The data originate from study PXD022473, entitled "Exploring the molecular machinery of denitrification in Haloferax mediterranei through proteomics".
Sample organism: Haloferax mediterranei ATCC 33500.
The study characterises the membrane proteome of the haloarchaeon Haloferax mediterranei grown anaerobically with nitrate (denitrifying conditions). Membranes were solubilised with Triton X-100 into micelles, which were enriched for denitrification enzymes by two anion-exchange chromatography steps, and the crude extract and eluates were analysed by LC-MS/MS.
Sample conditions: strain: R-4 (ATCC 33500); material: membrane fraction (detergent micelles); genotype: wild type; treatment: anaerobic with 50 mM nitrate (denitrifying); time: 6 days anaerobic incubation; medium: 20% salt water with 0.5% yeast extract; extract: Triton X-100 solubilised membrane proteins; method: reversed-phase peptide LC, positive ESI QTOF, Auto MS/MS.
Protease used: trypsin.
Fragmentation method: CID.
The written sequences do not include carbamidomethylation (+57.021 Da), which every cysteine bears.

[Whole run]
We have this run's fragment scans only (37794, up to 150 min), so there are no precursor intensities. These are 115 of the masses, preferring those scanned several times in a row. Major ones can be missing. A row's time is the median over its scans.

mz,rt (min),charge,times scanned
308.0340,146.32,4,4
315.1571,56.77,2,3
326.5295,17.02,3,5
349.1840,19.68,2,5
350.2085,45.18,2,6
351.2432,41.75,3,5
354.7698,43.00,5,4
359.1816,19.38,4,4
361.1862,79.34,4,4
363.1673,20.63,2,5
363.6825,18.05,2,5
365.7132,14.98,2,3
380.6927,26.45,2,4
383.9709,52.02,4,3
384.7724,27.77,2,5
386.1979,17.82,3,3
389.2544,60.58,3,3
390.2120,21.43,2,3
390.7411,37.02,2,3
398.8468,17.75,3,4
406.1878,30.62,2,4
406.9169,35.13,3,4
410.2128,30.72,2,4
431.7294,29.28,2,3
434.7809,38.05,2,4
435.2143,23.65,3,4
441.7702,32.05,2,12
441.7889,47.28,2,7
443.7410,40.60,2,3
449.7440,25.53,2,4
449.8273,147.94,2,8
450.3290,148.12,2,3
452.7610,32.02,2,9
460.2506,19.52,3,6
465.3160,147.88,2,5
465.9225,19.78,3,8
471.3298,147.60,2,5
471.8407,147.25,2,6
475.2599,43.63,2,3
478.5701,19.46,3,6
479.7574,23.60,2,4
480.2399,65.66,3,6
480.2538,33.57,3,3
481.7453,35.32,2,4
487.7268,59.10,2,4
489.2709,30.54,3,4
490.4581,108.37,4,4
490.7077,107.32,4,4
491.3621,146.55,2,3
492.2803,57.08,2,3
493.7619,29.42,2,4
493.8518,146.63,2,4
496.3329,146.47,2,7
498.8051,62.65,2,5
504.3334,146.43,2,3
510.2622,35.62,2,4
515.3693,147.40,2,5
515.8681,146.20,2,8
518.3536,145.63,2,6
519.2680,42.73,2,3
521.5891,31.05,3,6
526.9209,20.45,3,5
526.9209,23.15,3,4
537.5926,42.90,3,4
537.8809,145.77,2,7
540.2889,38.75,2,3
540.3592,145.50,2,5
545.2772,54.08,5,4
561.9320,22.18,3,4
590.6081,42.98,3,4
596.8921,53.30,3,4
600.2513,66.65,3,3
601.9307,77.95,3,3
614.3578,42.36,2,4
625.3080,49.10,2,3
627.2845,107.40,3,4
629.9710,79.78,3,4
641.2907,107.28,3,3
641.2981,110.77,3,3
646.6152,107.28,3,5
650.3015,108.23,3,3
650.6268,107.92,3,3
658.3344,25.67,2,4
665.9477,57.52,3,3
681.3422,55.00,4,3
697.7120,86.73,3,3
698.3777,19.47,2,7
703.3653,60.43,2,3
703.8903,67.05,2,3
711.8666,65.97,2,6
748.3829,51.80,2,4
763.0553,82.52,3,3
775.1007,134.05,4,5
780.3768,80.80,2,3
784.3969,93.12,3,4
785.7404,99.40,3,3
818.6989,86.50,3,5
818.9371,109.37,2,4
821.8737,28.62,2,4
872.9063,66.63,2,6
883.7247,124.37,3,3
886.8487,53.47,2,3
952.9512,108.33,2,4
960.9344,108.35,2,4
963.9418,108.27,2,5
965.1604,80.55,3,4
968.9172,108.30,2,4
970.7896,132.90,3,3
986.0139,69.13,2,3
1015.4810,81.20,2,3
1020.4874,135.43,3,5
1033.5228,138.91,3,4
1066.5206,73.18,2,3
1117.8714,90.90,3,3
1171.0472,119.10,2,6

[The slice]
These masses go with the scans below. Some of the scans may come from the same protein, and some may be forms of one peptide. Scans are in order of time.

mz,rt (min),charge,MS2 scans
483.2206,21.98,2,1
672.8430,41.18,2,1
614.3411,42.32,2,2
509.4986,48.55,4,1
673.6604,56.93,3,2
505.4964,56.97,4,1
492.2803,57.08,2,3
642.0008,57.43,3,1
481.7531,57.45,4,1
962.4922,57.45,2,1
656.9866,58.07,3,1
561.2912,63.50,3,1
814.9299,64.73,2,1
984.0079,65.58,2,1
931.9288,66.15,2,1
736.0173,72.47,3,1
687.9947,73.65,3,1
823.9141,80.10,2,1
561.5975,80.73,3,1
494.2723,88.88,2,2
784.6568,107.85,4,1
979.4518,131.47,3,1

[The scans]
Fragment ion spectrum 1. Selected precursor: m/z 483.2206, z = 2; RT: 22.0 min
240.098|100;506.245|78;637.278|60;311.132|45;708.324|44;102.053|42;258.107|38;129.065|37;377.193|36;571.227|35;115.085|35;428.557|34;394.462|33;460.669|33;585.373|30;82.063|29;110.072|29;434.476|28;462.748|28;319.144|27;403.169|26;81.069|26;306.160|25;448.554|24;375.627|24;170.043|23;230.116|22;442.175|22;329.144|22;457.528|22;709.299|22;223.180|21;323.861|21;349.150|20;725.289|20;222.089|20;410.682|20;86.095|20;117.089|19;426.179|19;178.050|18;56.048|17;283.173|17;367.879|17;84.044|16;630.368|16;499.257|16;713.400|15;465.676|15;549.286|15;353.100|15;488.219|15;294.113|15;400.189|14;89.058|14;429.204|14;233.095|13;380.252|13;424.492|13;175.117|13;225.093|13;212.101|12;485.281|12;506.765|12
Hits: {"EQAMEAMR": "very likely, 90%"}
Peak identities: 175.117 (y1), 306.160 (y2), 377.193 (y3), 506.245 (y4), 637.278 (y5), 319.144 (y5++), 708.324 (y6), 258.107 (b2), 329.144 (b3), 488.219 (y4-H2O), 240.098 (b2-H2O), 311.132 (b3-H2O), 442.175 (b4-H2O), 571.227 (b5-H2O), 102.053 (a1), 230.116 (a2), 84.044 (imm(E-H2O))

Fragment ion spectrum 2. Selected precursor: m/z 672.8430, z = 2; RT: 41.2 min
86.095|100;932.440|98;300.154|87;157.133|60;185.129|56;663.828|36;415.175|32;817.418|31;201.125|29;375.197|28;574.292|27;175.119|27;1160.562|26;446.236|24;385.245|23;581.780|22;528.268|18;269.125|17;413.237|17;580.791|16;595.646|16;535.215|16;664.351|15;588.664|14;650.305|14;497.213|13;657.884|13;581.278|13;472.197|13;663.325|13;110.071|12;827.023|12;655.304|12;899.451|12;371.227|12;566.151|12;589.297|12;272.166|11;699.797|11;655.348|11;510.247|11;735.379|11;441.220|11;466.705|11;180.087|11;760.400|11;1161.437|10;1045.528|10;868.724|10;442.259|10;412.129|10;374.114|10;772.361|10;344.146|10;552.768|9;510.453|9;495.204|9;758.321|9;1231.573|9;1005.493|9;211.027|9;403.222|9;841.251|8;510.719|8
Hits: {"LADIDGSVQAAER": "near certain, 99%"}
Peak identities: 175.119 (y1), 375.197 (y3), 446.236 (y4), 574.292 (y5), 760.400 (y7), 817.418 (y8), 932.440 (y9), 1045.528 (y10), 1160.562 (y11), 580.791 (y11++), 1231.573 (y12), 185.129 (b2), 300.154 (b3), 413.237 (b4), 528.268 (b5), 899.451 (b9), 655.348 (y6-H2O), 510.247 (b5-H2O), 157.133 (a2), 385.245 (a4), 663.828 (prec-H2O++), 344.146 (int. DID), 86.095 (imm(L/I))

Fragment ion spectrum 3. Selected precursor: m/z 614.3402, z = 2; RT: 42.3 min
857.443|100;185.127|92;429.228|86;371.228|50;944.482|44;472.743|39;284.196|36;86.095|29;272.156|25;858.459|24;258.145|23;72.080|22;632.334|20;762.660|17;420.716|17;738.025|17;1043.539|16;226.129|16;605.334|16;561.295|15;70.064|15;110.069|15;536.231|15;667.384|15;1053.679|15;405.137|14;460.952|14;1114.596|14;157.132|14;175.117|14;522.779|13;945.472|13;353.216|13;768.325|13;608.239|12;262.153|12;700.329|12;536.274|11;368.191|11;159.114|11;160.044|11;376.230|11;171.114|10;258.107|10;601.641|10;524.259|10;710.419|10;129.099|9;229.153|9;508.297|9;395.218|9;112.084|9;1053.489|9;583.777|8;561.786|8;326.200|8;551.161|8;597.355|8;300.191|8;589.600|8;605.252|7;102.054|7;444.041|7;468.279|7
Hits: {"IAVSPQAADISR": "near certain, 99%"}
Peak identities: 175.117 (y1), 262.153 (y2), 561.295 (y5), 632.334 (y6), 857.443 (y8), 429.228 (y8++), 944.482 (y9), 472.743 (y9++), 1043.539 (y10), 1114.596 (y11), 185.127 (b2), 284.196 (b3), 371.228 (b4), 468.279 (b5), 667.384 (b7), 420.716 (y8-NH3++), 353.216 (b4-H2O), 157.132 (a2), 605.334 (prec-H2O++), 171.114 (int. AV), 258.107 (int. AAD), 258.145 (int. AVS), 368.191 (int. PQAA), 70.064 (imm(P)), 72.080 (imm(V)), 86.095 (imm(L/I))

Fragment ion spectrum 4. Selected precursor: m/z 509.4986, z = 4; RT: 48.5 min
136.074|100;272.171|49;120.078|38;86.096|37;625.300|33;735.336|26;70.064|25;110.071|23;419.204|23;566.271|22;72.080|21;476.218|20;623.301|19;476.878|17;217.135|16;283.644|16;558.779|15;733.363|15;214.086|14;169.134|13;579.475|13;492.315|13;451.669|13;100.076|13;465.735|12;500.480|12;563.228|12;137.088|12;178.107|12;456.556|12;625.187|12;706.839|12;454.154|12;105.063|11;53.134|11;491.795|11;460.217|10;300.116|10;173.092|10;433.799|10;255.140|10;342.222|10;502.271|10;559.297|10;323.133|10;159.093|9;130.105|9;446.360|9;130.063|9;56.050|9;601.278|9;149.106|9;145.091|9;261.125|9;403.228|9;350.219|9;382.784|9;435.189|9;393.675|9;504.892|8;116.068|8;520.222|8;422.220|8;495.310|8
Hits: {"VLHSNVHYPSDYGFM[+15.9949]PR": "very likely, 90%"}
Peak identities: 272.171 (y2), 419.204 (y3), 566.271 (y4), 283.644 (y4++), 623.301 (y5), 350.219 (b3), 625.300 (b11++), 706.839 (b12++), 735.336 (b13++), 255.140 (y2-NH3), 559.297 (y5-CH4SO), 558.779 (b10-H2O++), 261.125 (int. YP), 300.116 (int. PSD), 70.064 (imm(P)), 72.080 (imm(V)), 86.096 (imm(L/I)), 110.071 (imm(H)), 120.078 (imm(F)), 136.074 (imm(Y))

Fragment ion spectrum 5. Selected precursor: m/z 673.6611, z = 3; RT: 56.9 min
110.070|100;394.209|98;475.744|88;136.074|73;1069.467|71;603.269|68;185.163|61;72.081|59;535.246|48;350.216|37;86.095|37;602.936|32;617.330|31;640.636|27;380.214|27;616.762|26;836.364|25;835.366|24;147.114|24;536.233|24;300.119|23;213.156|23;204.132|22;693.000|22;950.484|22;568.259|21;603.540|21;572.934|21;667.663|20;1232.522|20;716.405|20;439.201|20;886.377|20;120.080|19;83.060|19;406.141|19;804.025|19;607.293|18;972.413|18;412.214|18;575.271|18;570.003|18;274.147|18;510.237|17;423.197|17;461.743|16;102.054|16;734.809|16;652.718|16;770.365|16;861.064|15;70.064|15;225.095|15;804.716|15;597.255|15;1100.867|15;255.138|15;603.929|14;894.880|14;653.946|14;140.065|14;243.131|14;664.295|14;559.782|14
Hits: {"VLHSNVHYPSDYGFMPR": "very likely, 90%"}
Peak identities: 607.293 (y5), 770.365 (y6), 972.413 (y8), 1069.467 (y9), 535.246 (y9++), 1232.522 (y10), 616.762 (y10++), 835.366 (y14++), 602.936 (y15+++), 213.156 (b2), 350.216 (b3), 394.209 (b7++), 950.484 (b8), 475.744 (b8++), 255.138 (y2-NH3), 894.880 (y15-H2O++), 185.163 (a2), 667.663 (prec-H2O+++), 225.095 (int. HS), 70.064 (imm(P)), 72.081 (imm(V)), 86.095 (imm(L/I)), 110.070 (imm(H)), 120.080 (imm(F)), 136.074 (imm(Y)), 603.269 (y15+++ isotope)

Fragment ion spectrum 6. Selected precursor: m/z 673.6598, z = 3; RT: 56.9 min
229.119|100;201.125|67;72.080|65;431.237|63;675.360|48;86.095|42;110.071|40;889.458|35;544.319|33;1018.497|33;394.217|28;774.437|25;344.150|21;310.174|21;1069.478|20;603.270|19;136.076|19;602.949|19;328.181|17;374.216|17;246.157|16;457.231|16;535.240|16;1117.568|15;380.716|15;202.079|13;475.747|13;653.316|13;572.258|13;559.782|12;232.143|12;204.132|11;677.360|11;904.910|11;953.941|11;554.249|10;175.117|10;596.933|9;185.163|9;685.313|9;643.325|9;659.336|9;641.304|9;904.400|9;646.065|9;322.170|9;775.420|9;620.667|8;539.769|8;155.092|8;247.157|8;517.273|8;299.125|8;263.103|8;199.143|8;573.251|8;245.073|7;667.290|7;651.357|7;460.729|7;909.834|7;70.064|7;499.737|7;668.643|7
The same precursor as scan 5 and at about the same time. The peaks in common include that scan's b7++, b8++, y9 and y9++.
Hits: {"VLHSNVHYPSDYGFMPR": "very likely, 90%"}
Peak identities: 175.117 (y1), 1069.478 (y9), 535.240 (y9++), 685.313 (y11++), 394.217 (b7++), 475.747 (b8++), 185.163 (a2), 70.064 (imm(P)), 72.080 (imm(V)), 86.095 (imm(L/I)), 110.071 (imm(H)), 136.076 (imm(Y))

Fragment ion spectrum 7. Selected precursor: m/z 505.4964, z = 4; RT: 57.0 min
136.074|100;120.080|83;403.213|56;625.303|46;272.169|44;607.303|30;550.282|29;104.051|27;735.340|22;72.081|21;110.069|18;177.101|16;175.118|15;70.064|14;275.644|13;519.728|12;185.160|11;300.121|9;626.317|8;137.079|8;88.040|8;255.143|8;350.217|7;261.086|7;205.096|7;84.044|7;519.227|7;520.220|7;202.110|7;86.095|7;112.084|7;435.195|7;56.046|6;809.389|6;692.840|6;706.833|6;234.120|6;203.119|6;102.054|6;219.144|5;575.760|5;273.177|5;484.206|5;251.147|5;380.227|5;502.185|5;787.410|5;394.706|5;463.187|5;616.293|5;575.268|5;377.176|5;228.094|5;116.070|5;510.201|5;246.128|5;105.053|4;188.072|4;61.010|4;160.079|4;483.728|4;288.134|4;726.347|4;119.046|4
Relative to scan 4, the neutral mass is about 16.01 Da lighter. Shared peaks include scan 4's b3, b11++, b12++, b13++ and y2. Moved by the same mass, divided by the ion's charge: scan 4's y4++ to 275.644, y5 to 607.303.
Hits: {"VLHSNVHYPSDYGFMPR": "near certain, 99%"}
Peak identities: 175.118 (y1), 272.169 (y2), 403.213 (y3), 202.110 (y3++), 550.282 (y4), 275.644 (y4++), 607.303 (y5), 350.217 (b3), 787.410 (b7), 625.303 (b11++), 706.833 (b12++), 735.340 (b13++), 255.143 (y2-NH3), 377.176 (y6-NH3++), 616.293 (b11-H2O++), 726.347 (b13-H2O++), 177.101 (int. GF-CO), 205.096 (int. GF), 300.121 (int. PSD), 70.064 (imm(P)), 72.081 (imm(V)), 86.095 (imm(L/I)), 88.040 (imm(D)), 104.051 (imm(M)), 110.069 (imm(H)), 120.080 (imm(F)), 136.074 (imm(Y)), 137.079 (imm(Y) isotope)

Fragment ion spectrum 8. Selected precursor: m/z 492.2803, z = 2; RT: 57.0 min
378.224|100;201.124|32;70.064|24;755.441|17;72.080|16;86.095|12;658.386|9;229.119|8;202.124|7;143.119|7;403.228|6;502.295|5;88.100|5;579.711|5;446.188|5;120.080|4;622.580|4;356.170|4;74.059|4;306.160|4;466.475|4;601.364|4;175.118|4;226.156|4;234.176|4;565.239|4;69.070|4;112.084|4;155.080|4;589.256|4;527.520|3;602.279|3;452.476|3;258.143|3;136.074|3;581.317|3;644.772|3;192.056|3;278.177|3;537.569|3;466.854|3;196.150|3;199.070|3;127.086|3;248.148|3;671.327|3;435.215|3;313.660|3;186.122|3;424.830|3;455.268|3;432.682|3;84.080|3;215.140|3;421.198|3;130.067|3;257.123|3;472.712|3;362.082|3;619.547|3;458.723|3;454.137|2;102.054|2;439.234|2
Hits: {"DIPGVVLDR": "near certain, 99%"}
Peak identities: 175.118 (y1), 403.228 (y3), 502.295 (y4), 601.364 (y5), 658.386 (y6), 755.441 (y7), 378.224 (y7++), 229.119 (b2), 201.124 (a2), 127.086 (int. PG-CO), 155.080 (int. PG), 70.064 (imm(P)), 72.080 (imm(V)), 86.095 (imm(L/I))

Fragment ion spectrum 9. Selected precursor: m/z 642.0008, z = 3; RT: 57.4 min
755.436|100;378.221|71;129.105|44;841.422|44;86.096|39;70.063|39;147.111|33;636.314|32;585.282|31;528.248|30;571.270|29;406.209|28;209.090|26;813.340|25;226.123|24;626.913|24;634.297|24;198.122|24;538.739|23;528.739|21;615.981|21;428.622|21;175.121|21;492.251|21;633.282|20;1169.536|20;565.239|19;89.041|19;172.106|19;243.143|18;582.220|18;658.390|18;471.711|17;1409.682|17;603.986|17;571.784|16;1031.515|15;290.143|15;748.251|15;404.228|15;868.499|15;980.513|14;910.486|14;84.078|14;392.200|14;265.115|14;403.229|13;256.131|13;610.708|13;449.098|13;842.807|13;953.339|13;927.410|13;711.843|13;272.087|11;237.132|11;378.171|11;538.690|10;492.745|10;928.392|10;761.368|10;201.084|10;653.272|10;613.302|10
Compared with scan 8, this peptide measures about 940.43 Da heavier. The peaks in common include scan 8's y1, y3, y6, y7 and y7++. Moved by the same mass: that scan's b2 to 1169.536 (b9 here).
Hits: {"NKYEYDKDIPGVVLDR": "near certain, 99%"}
Peak identities: 175.121 (y1), 290.143 (y2), 403.229 (y3), 658.390 (y6), 755.436 (y7), 378.221 (y7++), 841.422 (y14++), 603.986 (y15+++), 243.143 (b2), 406.209 (b3), 813.340 (b6), 528.739 (b8++), 1169.536 (b9), 585.282 (b9++), 711.843 (b12++), 761.368 (b13++), 226.123 (b2-NH3), 636.314 (prec-NH3+++), 70.063 (imm(P)), 86.096 (imm(L/I))

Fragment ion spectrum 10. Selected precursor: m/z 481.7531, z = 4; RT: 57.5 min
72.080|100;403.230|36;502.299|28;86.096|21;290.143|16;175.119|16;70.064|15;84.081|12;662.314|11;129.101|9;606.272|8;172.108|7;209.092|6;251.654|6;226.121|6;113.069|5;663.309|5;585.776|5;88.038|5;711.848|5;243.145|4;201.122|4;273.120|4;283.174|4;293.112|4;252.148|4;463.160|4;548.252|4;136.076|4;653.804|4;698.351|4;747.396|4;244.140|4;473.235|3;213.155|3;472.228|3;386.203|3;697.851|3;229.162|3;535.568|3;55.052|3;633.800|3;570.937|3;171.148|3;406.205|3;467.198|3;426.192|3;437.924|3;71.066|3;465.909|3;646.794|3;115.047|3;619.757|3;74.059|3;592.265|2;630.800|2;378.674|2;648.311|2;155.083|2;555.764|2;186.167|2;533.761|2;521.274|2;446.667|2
The same neutral mass as scan 9, at another charge and at about the same time. Recurring here: that scan's b2, b3, b12++, y1, y2 and y3.
Hits: {"NKYEYDKDIPGVVLDR": "near certain, 99%"}
Peak identities: 175.119 (y1), 290.143 (y2), 403.230 (y3), 502.299 (y4), 251.654 (y4++), 243.145 (b2), 406.205 (b3), 633.800 (b10++), 662.314 (b11++), 711.848 (b12++), 273.120 (y2-NH3), 386.203 (y3-NH3), 226.121 (b2-NH3), 113.069 (b2-H2O++), 653.804 (b11-NH3++), 155.083 (int. PG), 293.112 (int. YE), 70.064 (imm(P)), 72.080 (imm(V)), 84.081 (imm(K-NH3)), 86.096 (imm(L/I)), 88.038 (imm(D)), 136.076 (imm(Y)), 71.066 (imm(P) isotope)

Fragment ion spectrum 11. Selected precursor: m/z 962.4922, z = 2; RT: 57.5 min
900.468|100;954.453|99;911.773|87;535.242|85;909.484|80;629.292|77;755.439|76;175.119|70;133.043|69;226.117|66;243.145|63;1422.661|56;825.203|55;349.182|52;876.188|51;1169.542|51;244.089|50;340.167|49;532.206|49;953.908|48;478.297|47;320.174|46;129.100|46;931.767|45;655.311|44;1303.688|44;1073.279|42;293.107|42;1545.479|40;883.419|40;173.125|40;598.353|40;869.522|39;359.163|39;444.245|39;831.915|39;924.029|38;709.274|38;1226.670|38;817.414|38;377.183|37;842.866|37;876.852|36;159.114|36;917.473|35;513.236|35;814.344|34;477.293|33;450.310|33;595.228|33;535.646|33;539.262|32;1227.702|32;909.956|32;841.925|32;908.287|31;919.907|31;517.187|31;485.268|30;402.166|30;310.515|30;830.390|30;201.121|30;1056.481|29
The same neutral mass as scan 9, in a different charge state and at about the same time. Recurring here: scan 9's b2, b9, y1 and y7.
Hits: {"NKYEYDKDIPGVVLDR": "very likely, 90%"}
Peak identities: 175.119 (y1), 755.439 (y7), 1226.670 (y11), 243.145 (b2), 1169.542 (b9), 485.268 (y4-NH3), 226.117 (b2-NH3)

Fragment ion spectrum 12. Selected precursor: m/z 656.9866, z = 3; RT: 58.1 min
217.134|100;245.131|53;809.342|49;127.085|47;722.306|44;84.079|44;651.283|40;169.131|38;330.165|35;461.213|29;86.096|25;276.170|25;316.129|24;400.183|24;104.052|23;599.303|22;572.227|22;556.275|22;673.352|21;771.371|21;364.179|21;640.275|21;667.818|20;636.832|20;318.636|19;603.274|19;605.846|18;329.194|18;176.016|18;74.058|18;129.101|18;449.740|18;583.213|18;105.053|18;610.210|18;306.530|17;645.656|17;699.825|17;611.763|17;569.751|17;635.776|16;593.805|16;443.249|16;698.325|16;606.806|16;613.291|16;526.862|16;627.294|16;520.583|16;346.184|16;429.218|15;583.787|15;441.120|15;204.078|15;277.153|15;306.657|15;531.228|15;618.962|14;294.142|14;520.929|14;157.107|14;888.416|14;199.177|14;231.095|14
Hits: {"LMTEVVGTGTK[+43.0058]SAEDMTR": "very likely, 90%"}
Peak identities: 276.170 (y2), 651.283 (y5), 722.306 (y6), 809.342 (y7), 569.751 (y10++), 698.325 (y13++), 245.131 (b2), 346.184 (b3), 673.352 (b6), 157.107 (y1-H2O), 611.763 (y11-NH3++), 640.275 (y12-NH3++), 556.275 (b5-H2O), 217.134 (a2), 330.165 (int. TEV), 74.058 (imm(T)), 86.096 (imm(L/I)), 104.052 (imm(M))

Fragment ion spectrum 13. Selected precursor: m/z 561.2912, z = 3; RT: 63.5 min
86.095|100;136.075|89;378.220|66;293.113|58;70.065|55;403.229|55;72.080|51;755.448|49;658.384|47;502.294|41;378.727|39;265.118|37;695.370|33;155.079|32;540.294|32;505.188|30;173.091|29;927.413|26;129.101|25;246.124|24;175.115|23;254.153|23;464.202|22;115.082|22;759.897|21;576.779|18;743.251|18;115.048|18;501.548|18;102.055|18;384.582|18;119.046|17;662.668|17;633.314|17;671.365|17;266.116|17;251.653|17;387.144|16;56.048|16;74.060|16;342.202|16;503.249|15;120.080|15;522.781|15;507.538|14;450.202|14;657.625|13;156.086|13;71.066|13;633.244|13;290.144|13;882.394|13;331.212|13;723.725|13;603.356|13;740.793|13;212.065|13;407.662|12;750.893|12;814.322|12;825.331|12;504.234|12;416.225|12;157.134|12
Compared with scan 9, this peptide measures about 242.13 Da lighter. Recurring here: scan 9's y2, y3, y6, y7 and y7++. Shifted by that mass: that scan's b9 to 927.413 (b7 here).
Hits: {"YEYDKDIPGVVLDR": "near certain, 99%"}
Peak identities: 290.144 (y2), 403.229 (y3), 502.294 (y4), 251.653 (y4++), 658.384 (y6), 755.448 (y7), 378.220 (y7++), 695.370 (y12++), 759.897 (y13++), 293.113 (b2), 814.322 (b6), 407.662 (b6++), 927.413 (b7), 464.202 (b7++), 750.893 (y13-H2O++), 265.118 (a2), 70.065 (imm(P)), 72.080 (imm(V)), 86.095 (imm(L/I)), 102.055 (imm(E)), 136.075 (imm(Y))

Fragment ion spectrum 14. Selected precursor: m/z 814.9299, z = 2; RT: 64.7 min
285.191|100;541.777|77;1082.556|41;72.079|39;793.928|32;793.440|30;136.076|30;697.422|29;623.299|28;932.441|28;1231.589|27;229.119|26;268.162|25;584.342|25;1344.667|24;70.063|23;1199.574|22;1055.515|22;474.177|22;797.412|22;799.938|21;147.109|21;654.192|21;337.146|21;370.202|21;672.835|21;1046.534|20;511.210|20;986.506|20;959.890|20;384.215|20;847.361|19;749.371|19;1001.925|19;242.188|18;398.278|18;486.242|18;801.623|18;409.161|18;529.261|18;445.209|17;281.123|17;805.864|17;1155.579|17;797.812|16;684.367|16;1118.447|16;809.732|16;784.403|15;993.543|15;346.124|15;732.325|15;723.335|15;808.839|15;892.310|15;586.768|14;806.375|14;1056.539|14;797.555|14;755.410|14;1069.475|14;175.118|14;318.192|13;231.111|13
Hits: {"LK[+43.0058]LADIDGSVQAAER": "long shot, 15%", "[+43.0058]-LKLADIDGSVQAAER": "long shot, 15%"}
Peak identities, assuming the first: 175.118 (y1), 932.441 (y9), 1231.589 (y12), 1344.667 (y13), 672.835 (y13++), 285.191 (b2), 398.278 (b3), 584.342 (b5), 697.422 (b6), 268.162 (b2-NH3), 72.079 (imm(V))

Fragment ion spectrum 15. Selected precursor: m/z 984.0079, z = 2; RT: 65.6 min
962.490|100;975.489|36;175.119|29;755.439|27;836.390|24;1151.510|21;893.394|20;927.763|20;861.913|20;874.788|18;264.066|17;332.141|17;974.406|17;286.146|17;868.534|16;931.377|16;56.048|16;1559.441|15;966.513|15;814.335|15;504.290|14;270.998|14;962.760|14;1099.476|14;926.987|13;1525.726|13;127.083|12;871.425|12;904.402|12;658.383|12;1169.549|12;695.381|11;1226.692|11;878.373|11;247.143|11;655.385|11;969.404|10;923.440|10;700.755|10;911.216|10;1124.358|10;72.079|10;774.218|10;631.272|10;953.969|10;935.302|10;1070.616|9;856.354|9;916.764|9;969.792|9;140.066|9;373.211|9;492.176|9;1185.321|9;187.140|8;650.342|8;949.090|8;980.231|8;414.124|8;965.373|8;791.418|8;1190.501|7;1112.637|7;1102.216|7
Against scan 9, this peptide measures about 43.02 Da heavier. Shared peaks include scan 9's y1, y6 and y7. Moved by the same mass: that scan's b6 to 856.354.
Hits: {"NK[+43.0058]YEYDKDIPGVVLDR": "very likely, 85%"}
Peak identities: 175.119 (y1), 658.383 (y6), 755.439 (y7), 868.534 (y8), 1226.692 (y11), 695.381 (y12++), 926.987 (y15++), 286.146 (b2), 856.354 (b6), 1099.476 (b8), 966.513 (y9-NH3), 975.489 (prec-NH3++), 72.079 (imm(V))

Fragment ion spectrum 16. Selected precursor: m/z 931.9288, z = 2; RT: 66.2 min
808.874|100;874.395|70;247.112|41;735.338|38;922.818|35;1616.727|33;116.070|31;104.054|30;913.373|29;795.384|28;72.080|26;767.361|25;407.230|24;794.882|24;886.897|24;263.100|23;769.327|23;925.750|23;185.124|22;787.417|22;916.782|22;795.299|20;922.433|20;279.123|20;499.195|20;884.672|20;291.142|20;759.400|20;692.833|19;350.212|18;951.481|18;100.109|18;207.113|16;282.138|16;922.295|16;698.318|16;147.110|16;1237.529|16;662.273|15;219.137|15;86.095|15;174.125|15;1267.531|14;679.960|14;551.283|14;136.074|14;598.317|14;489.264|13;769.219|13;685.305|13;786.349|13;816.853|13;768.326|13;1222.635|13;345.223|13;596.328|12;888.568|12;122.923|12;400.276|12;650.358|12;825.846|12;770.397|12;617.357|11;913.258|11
Compared with scan 7, this peptide measures about 156.11 Da lighter. Shared peaks include scan 7's b3, b7 and b13++.
Hits: {"VLHSNVHYPSDYGFMP": "near certain, 99%"}
Peak identities: 116.070 (y1), 247.112 (y2), 913.373 (y8), 825.846 (y14++), 350.212 (b3), 551.283 (b5), 650.358 (b6), 787.417 (b7), 735.338 (b13++), 1616.727 (b14), 808.874 (b14++), 874.395 (b15++), 816.853 (y14-H2O++), 770.397 (b7-NH3), 698.318 (b12-NH3++), 499.195 (int. YGFM), 72.080 (imm(V)), 86.095 (imm(L/I)), 104.054 (imm(M)), 136.074 (imm(Y))

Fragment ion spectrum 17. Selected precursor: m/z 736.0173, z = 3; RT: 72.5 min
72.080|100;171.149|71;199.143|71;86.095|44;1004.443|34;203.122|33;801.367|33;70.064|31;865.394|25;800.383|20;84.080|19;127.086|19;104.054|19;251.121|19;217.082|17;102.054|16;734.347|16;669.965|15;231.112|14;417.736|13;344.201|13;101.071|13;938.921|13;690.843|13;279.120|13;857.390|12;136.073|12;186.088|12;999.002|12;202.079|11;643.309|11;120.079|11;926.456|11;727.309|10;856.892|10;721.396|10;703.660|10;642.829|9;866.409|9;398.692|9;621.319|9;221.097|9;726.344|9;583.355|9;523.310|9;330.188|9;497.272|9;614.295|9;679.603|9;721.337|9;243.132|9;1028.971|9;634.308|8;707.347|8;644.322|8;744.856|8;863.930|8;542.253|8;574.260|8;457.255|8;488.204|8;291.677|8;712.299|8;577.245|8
Hits: {"VVMFQGMEGYDDIRPGYTK": "very likely, 90%"}
Peak identities: 721.396 (y6), 614.295 (y10++), 707.347 (y12++), 801.367 (y14++), 865.394 (y15++), 938.921 (y16++), 1004.443 (y17++), 669.965 (y17+++), 199.143 (b2), 330.188 (b3), 634.308 (y11-NH3++), 856.892 (y15-NH3++), 644.322 (b6-H2O), 171.149 (a2), 186.088 (int. QG), 70.064 (imm(P)), 72.080 (imm(V)), 84.080 (imm(K-NH3)), 86.095 (imm(L/I)), 101.071 (imm(Q)), 102.054 (imm(E)), 104.054 (imm(M)), 120.079 (imm(F)), 136.073 (imm(Y)), 857.390 (y15-NH3++ isotope)

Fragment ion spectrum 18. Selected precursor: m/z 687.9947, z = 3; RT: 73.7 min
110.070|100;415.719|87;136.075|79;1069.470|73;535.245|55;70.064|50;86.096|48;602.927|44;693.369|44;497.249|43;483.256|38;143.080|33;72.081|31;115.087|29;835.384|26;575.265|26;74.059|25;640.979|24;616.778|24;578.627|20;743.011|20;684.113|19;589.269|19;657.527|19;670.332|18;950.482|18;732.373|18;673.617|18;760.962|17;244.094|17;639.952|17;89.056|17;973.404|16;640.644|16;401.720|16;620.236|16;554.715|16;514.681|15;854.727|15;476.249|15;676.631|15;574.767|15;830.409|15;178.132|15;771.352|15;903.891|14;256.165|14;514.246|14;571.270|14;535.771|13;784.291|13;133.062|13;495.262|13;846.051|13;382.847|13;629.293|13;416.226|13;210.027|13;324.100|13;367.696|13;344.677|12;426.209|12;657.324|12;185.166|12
Hits: no peptide assigned

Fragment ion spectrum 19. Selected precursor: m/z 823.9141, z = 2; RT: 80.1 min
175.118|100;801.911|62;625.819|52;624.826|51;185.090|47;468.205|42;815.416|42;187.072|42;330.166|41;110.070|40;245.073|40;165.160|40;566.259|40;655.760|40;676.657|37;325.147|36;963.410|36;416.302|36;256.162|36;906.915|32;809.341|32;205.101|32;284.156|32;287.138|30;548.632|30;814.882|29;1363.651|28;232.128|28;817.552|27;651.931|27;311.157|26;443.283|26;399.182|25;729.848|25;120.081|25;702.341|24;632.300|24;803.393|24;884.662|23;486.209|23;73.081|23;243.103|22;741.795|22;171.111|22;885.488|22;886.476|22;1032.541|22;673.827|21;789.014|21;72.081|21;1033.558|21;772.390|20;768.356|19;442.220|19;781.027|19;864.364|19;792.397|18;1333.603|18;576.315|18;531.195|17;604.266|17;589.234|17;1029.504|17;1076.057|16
Hits: {"[+42.0106]-AAVDSEFGEWPLKR": "very likely, 90%"}
Peak identities: 175.118 (y1), 416.302 (y3), 885.488 (y7), 1032.541 (y8), 624.826 (y10++), 1363.651 (y11), 185.090 (b2), 284.156 (b3), 399.182 (b4), 486.209 (b5), 673.827 (y11-NH3++), 468.205 (b5-H2O), 256.162 (a3), 72.081 (imm(V)), 120.081 (imm(F))

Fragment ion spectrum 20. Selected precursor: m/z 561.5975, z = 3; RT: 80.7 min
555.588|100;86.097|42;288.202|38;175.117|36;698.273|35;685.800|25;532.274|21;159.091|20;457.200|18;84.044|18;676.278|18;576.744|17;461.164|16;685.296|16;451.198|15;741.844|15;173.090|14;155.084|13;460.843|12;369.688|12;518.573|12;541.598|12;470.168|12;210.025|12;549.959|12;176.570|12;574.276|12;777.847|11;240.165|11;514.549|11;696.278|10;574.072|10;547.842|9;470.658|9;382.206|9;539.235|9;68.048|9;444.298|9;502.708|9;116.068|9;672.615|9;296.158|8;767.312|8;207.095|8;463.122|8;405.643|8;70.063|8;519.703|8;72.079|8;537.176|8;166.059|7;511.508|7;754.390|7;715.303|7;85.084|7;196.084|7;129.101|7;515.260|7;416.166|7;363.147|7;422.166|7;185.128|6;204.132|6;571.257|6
Hits: {"EAIDSGAAADVLEDLR + a calcium ion in place of two protons (+37.947 Da) (site open)": "long shot, 30%"}
Peak identities: 175.117 (y1), 288.202 (y2), 532.274 (y4), 685.296 (y13++), 457.200 (y13+++), 741.844 (y14++), 518.573 (y15+++), 296.158 (b3-H2O), 173.090 (a2), 555.588 (prec-H2O+++), 72.079 (imm(V)), 84.044 (imm(E-H2O)), 86.097 (imm(L/I)), 685.800 (y13++ isotope)

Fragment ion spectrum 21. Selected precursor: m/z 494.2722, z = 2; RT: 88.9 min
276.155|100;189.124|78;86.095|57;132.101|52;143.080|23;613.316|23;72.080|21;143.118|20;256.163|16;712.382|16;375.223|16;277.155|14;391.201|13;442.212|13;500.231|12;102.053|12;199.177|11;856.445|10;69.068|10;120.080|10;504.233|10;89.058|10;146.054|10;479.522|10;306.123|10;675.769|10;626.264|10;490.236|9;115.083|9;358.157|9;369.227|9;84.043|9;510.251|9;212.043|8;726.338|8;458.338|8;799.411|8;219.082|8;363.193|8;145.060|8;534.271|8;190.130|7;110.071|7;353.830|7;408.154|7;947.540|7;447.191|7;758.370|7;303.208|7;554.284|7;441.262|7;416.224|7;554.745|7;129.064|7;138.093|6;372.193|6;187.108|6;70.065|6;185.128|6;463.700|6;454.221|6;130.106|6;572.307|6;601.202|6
Hits: {"AALEDLVSGL": "near certain, 99%"}
Peak identities: 132.101 (y1), 189.124 (y2), 276.155 (y3), 375.223 (y4), 143.080 (b2), 256.163 (b3), 500.231 (b5), 613.316 (b6), 712.382 (b7), 799.411 (b8), 856.445 (b9), 145.060 (int. SG), 185.128 (int. AL), 187.108 (int. VS), 358.157 (int. LED), 72.080 (imm(V)), 84.043 (imm(E-H2O)), 86.095 (imm(L/I)), 102.053 (imm(E))

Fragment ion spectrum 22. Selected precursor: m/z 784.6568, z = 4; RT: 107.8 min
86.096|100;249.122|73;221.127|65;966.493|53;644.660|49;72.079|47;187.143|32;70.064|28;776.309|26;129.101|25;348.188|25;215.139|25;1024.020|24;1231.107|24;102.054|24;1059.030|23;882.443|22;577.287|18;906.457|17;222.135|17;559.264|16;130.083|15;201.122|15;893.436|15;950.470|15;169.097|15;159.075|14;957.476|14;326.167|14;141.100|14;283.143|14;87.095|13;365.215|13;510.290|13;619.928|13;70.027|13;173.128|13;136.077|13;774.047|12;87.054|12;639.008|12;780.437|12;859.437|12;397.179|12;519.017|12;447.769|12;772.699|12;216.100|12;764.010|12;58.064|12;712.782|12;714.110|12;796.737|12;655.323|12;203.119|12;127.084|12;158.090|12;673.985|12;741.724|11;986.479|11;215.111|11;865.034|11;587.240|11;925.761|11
Hits: {"TFVNTIETIANPANASTHLGSFYHLAFAK": "very likely, 85%"}
Peak identities: 365.215 (y3), 882.443 (y16++), 966.493 (y18++), 644.660 (y18+++), 1059.030 (y20++), 249.122 (b2), 348.188 (b3), 906.457 (b8), 129.101 (y1-H2O), 201.122 (y2-NH3), 957.476 (y18-H2O++), 221.127 (a2), 141.100 (int. PA-CO), 159.075 (int. AS), 169.097 (int. PA), 187.143 (int. TI-CO), 215.139 (int. TI), 397.179 (int. NPAN), 70.064 (imm(P)), 72.079 (imm(V)), 86.096 (imm(L/I)), 87.054 (imm(N)), 102.054 (imm(E)), 136.077 (imm(Y))

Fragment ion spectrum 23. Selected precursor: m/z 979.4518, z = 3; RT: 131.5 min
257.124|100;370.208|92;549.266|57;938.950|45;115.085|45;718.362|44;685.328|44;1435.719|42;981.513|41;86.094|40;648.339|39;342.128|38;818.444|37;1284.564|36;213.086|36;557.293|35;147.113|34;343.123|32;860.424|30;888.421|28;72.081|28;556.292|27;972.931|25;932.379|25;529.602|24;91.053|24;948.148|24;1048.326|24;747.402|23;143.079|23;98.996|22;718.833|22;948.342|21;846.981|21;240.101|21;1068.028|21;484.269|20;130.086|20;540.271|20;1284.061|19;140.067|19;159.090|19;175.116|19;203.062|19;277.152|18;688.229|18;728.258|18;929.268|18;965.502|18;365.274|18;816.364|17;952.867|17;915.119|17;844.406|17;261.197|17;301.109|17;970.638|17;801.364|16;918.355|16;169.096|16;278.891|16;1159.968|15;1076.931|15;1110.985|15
Hits: {"[+43.0058]-VNLWEDMETGPDAPDEIYAVVECLK": "likely, 80%"}
Peak identities: 147.113 (y1), 549.266 (y4), 648.339 (y5), 747.402 (y6), 818.444 (y7), 981.513 (y8), 1435.719 (y12), 718.362 (y12++), 888.421 (y16++), 938.950 (y17++), 1284.061 (y22++), 143.079 (b1), 257.124 (b2), 370.208 (b3), 556.292 (b4), 685.328 (b5), 130.086 (y1-NH3), 240.101 (b2-NH3), 115.085 (a1), 169.096 (int. AP), 213.086 (int. PD), 277.152 (int. IY), 342.128 (int. PDE), 72.081 (imm(V)), 86.094 (imm(L/I)), 159.090 (imm(W)), 1284.564 (y22++ isotope)

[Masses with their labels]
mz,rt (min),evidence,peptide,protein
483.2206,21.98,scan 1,EQAMEAMR,trpD
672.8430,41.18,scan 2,LADIDGSVQAAER,tpiA
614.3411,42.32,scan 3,IAVSPQAADISR,tpiA
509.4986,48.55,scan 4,VLHSNVHYPSDYGFM[+15.9949]PR,ppa
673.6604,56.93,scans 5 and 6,VLHSNVHYPSDYGFMPR,ppa
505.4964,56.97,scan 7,VLHSNVHYPSDYGFMPR,ppa
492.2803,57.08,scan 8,DIPGVVLDR,ppa
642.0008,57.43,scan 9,NKYEYDKDIPGVVLDR,ppa
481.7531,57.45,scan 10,NKYEYDKDIPGVVLDR,ppa
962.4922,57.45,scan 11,NKYEYDKDIPGVVLDR,ppa
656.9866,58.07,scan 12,LMTEVVGTGTK[+43.0058]SAEDMTR,trpD
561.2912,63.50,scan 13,YEYDKDIPGVVLDR,ppa
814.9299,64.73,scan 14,LK[+43.0058]LADIDGSVQAAER (only a guess),"tpiA, if the peptide is right"
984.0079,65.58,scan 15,NK[+43.0058]YEYDKDIPGVVLDR,ppa
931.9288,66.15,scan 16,VLHSNVHYPSDYGFMP,ppa
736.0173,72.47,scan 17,VVMFQGMEGYDDIRPGYTK,trpD
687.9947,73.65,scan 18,unassigned,-
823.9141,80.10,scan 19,[+42.0106]-AAVDSEFGEWPLKR,trpD
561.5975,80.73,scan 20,"EAIDSGAAADVLEDLR, carrying a calcium ion in place of two protons (+37.947 Da) at an undetermined site (only a guess)","trpD, if the peptide is right"
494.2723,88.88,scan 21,AALEDLVSGL,tpiA
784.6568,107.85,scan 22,TFVNTIETIANPANASTHLGSFYHLAFAK,trpD
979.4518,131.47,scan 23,[+43.0058]-VNLWEDMETGPDAPDEIYAVVECLK (uncertain),"ppa, if the peptide is right"

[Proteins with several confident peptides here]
- Scans 1, 12, 17, 19 and 22: 5 peptides of Anthranilate phosphoribosyltransferase (trpD, I3R6V5). These scans cover residues 2-41, 190-218 and 235-253 of its 355 residues. Scan 20 may belong here too.
- Scans 2, 3 and 21: 3 peptides of Triosephosphate isomerase (tpiA, I3R4B5). These scans cover residues 32-43, 92-104 and 205-214 of its 214 residues. Scan 14 may belong here too.
- Scans 4, 5, 6, 7, 8, 9, 10, 11, 13, 15 and 16: 5 peptides of Inorganic pyrophosphatase (ppa, I3R2F0). These scans cover residues 30-62 of its 177 residues. Scan 23 may belong here too.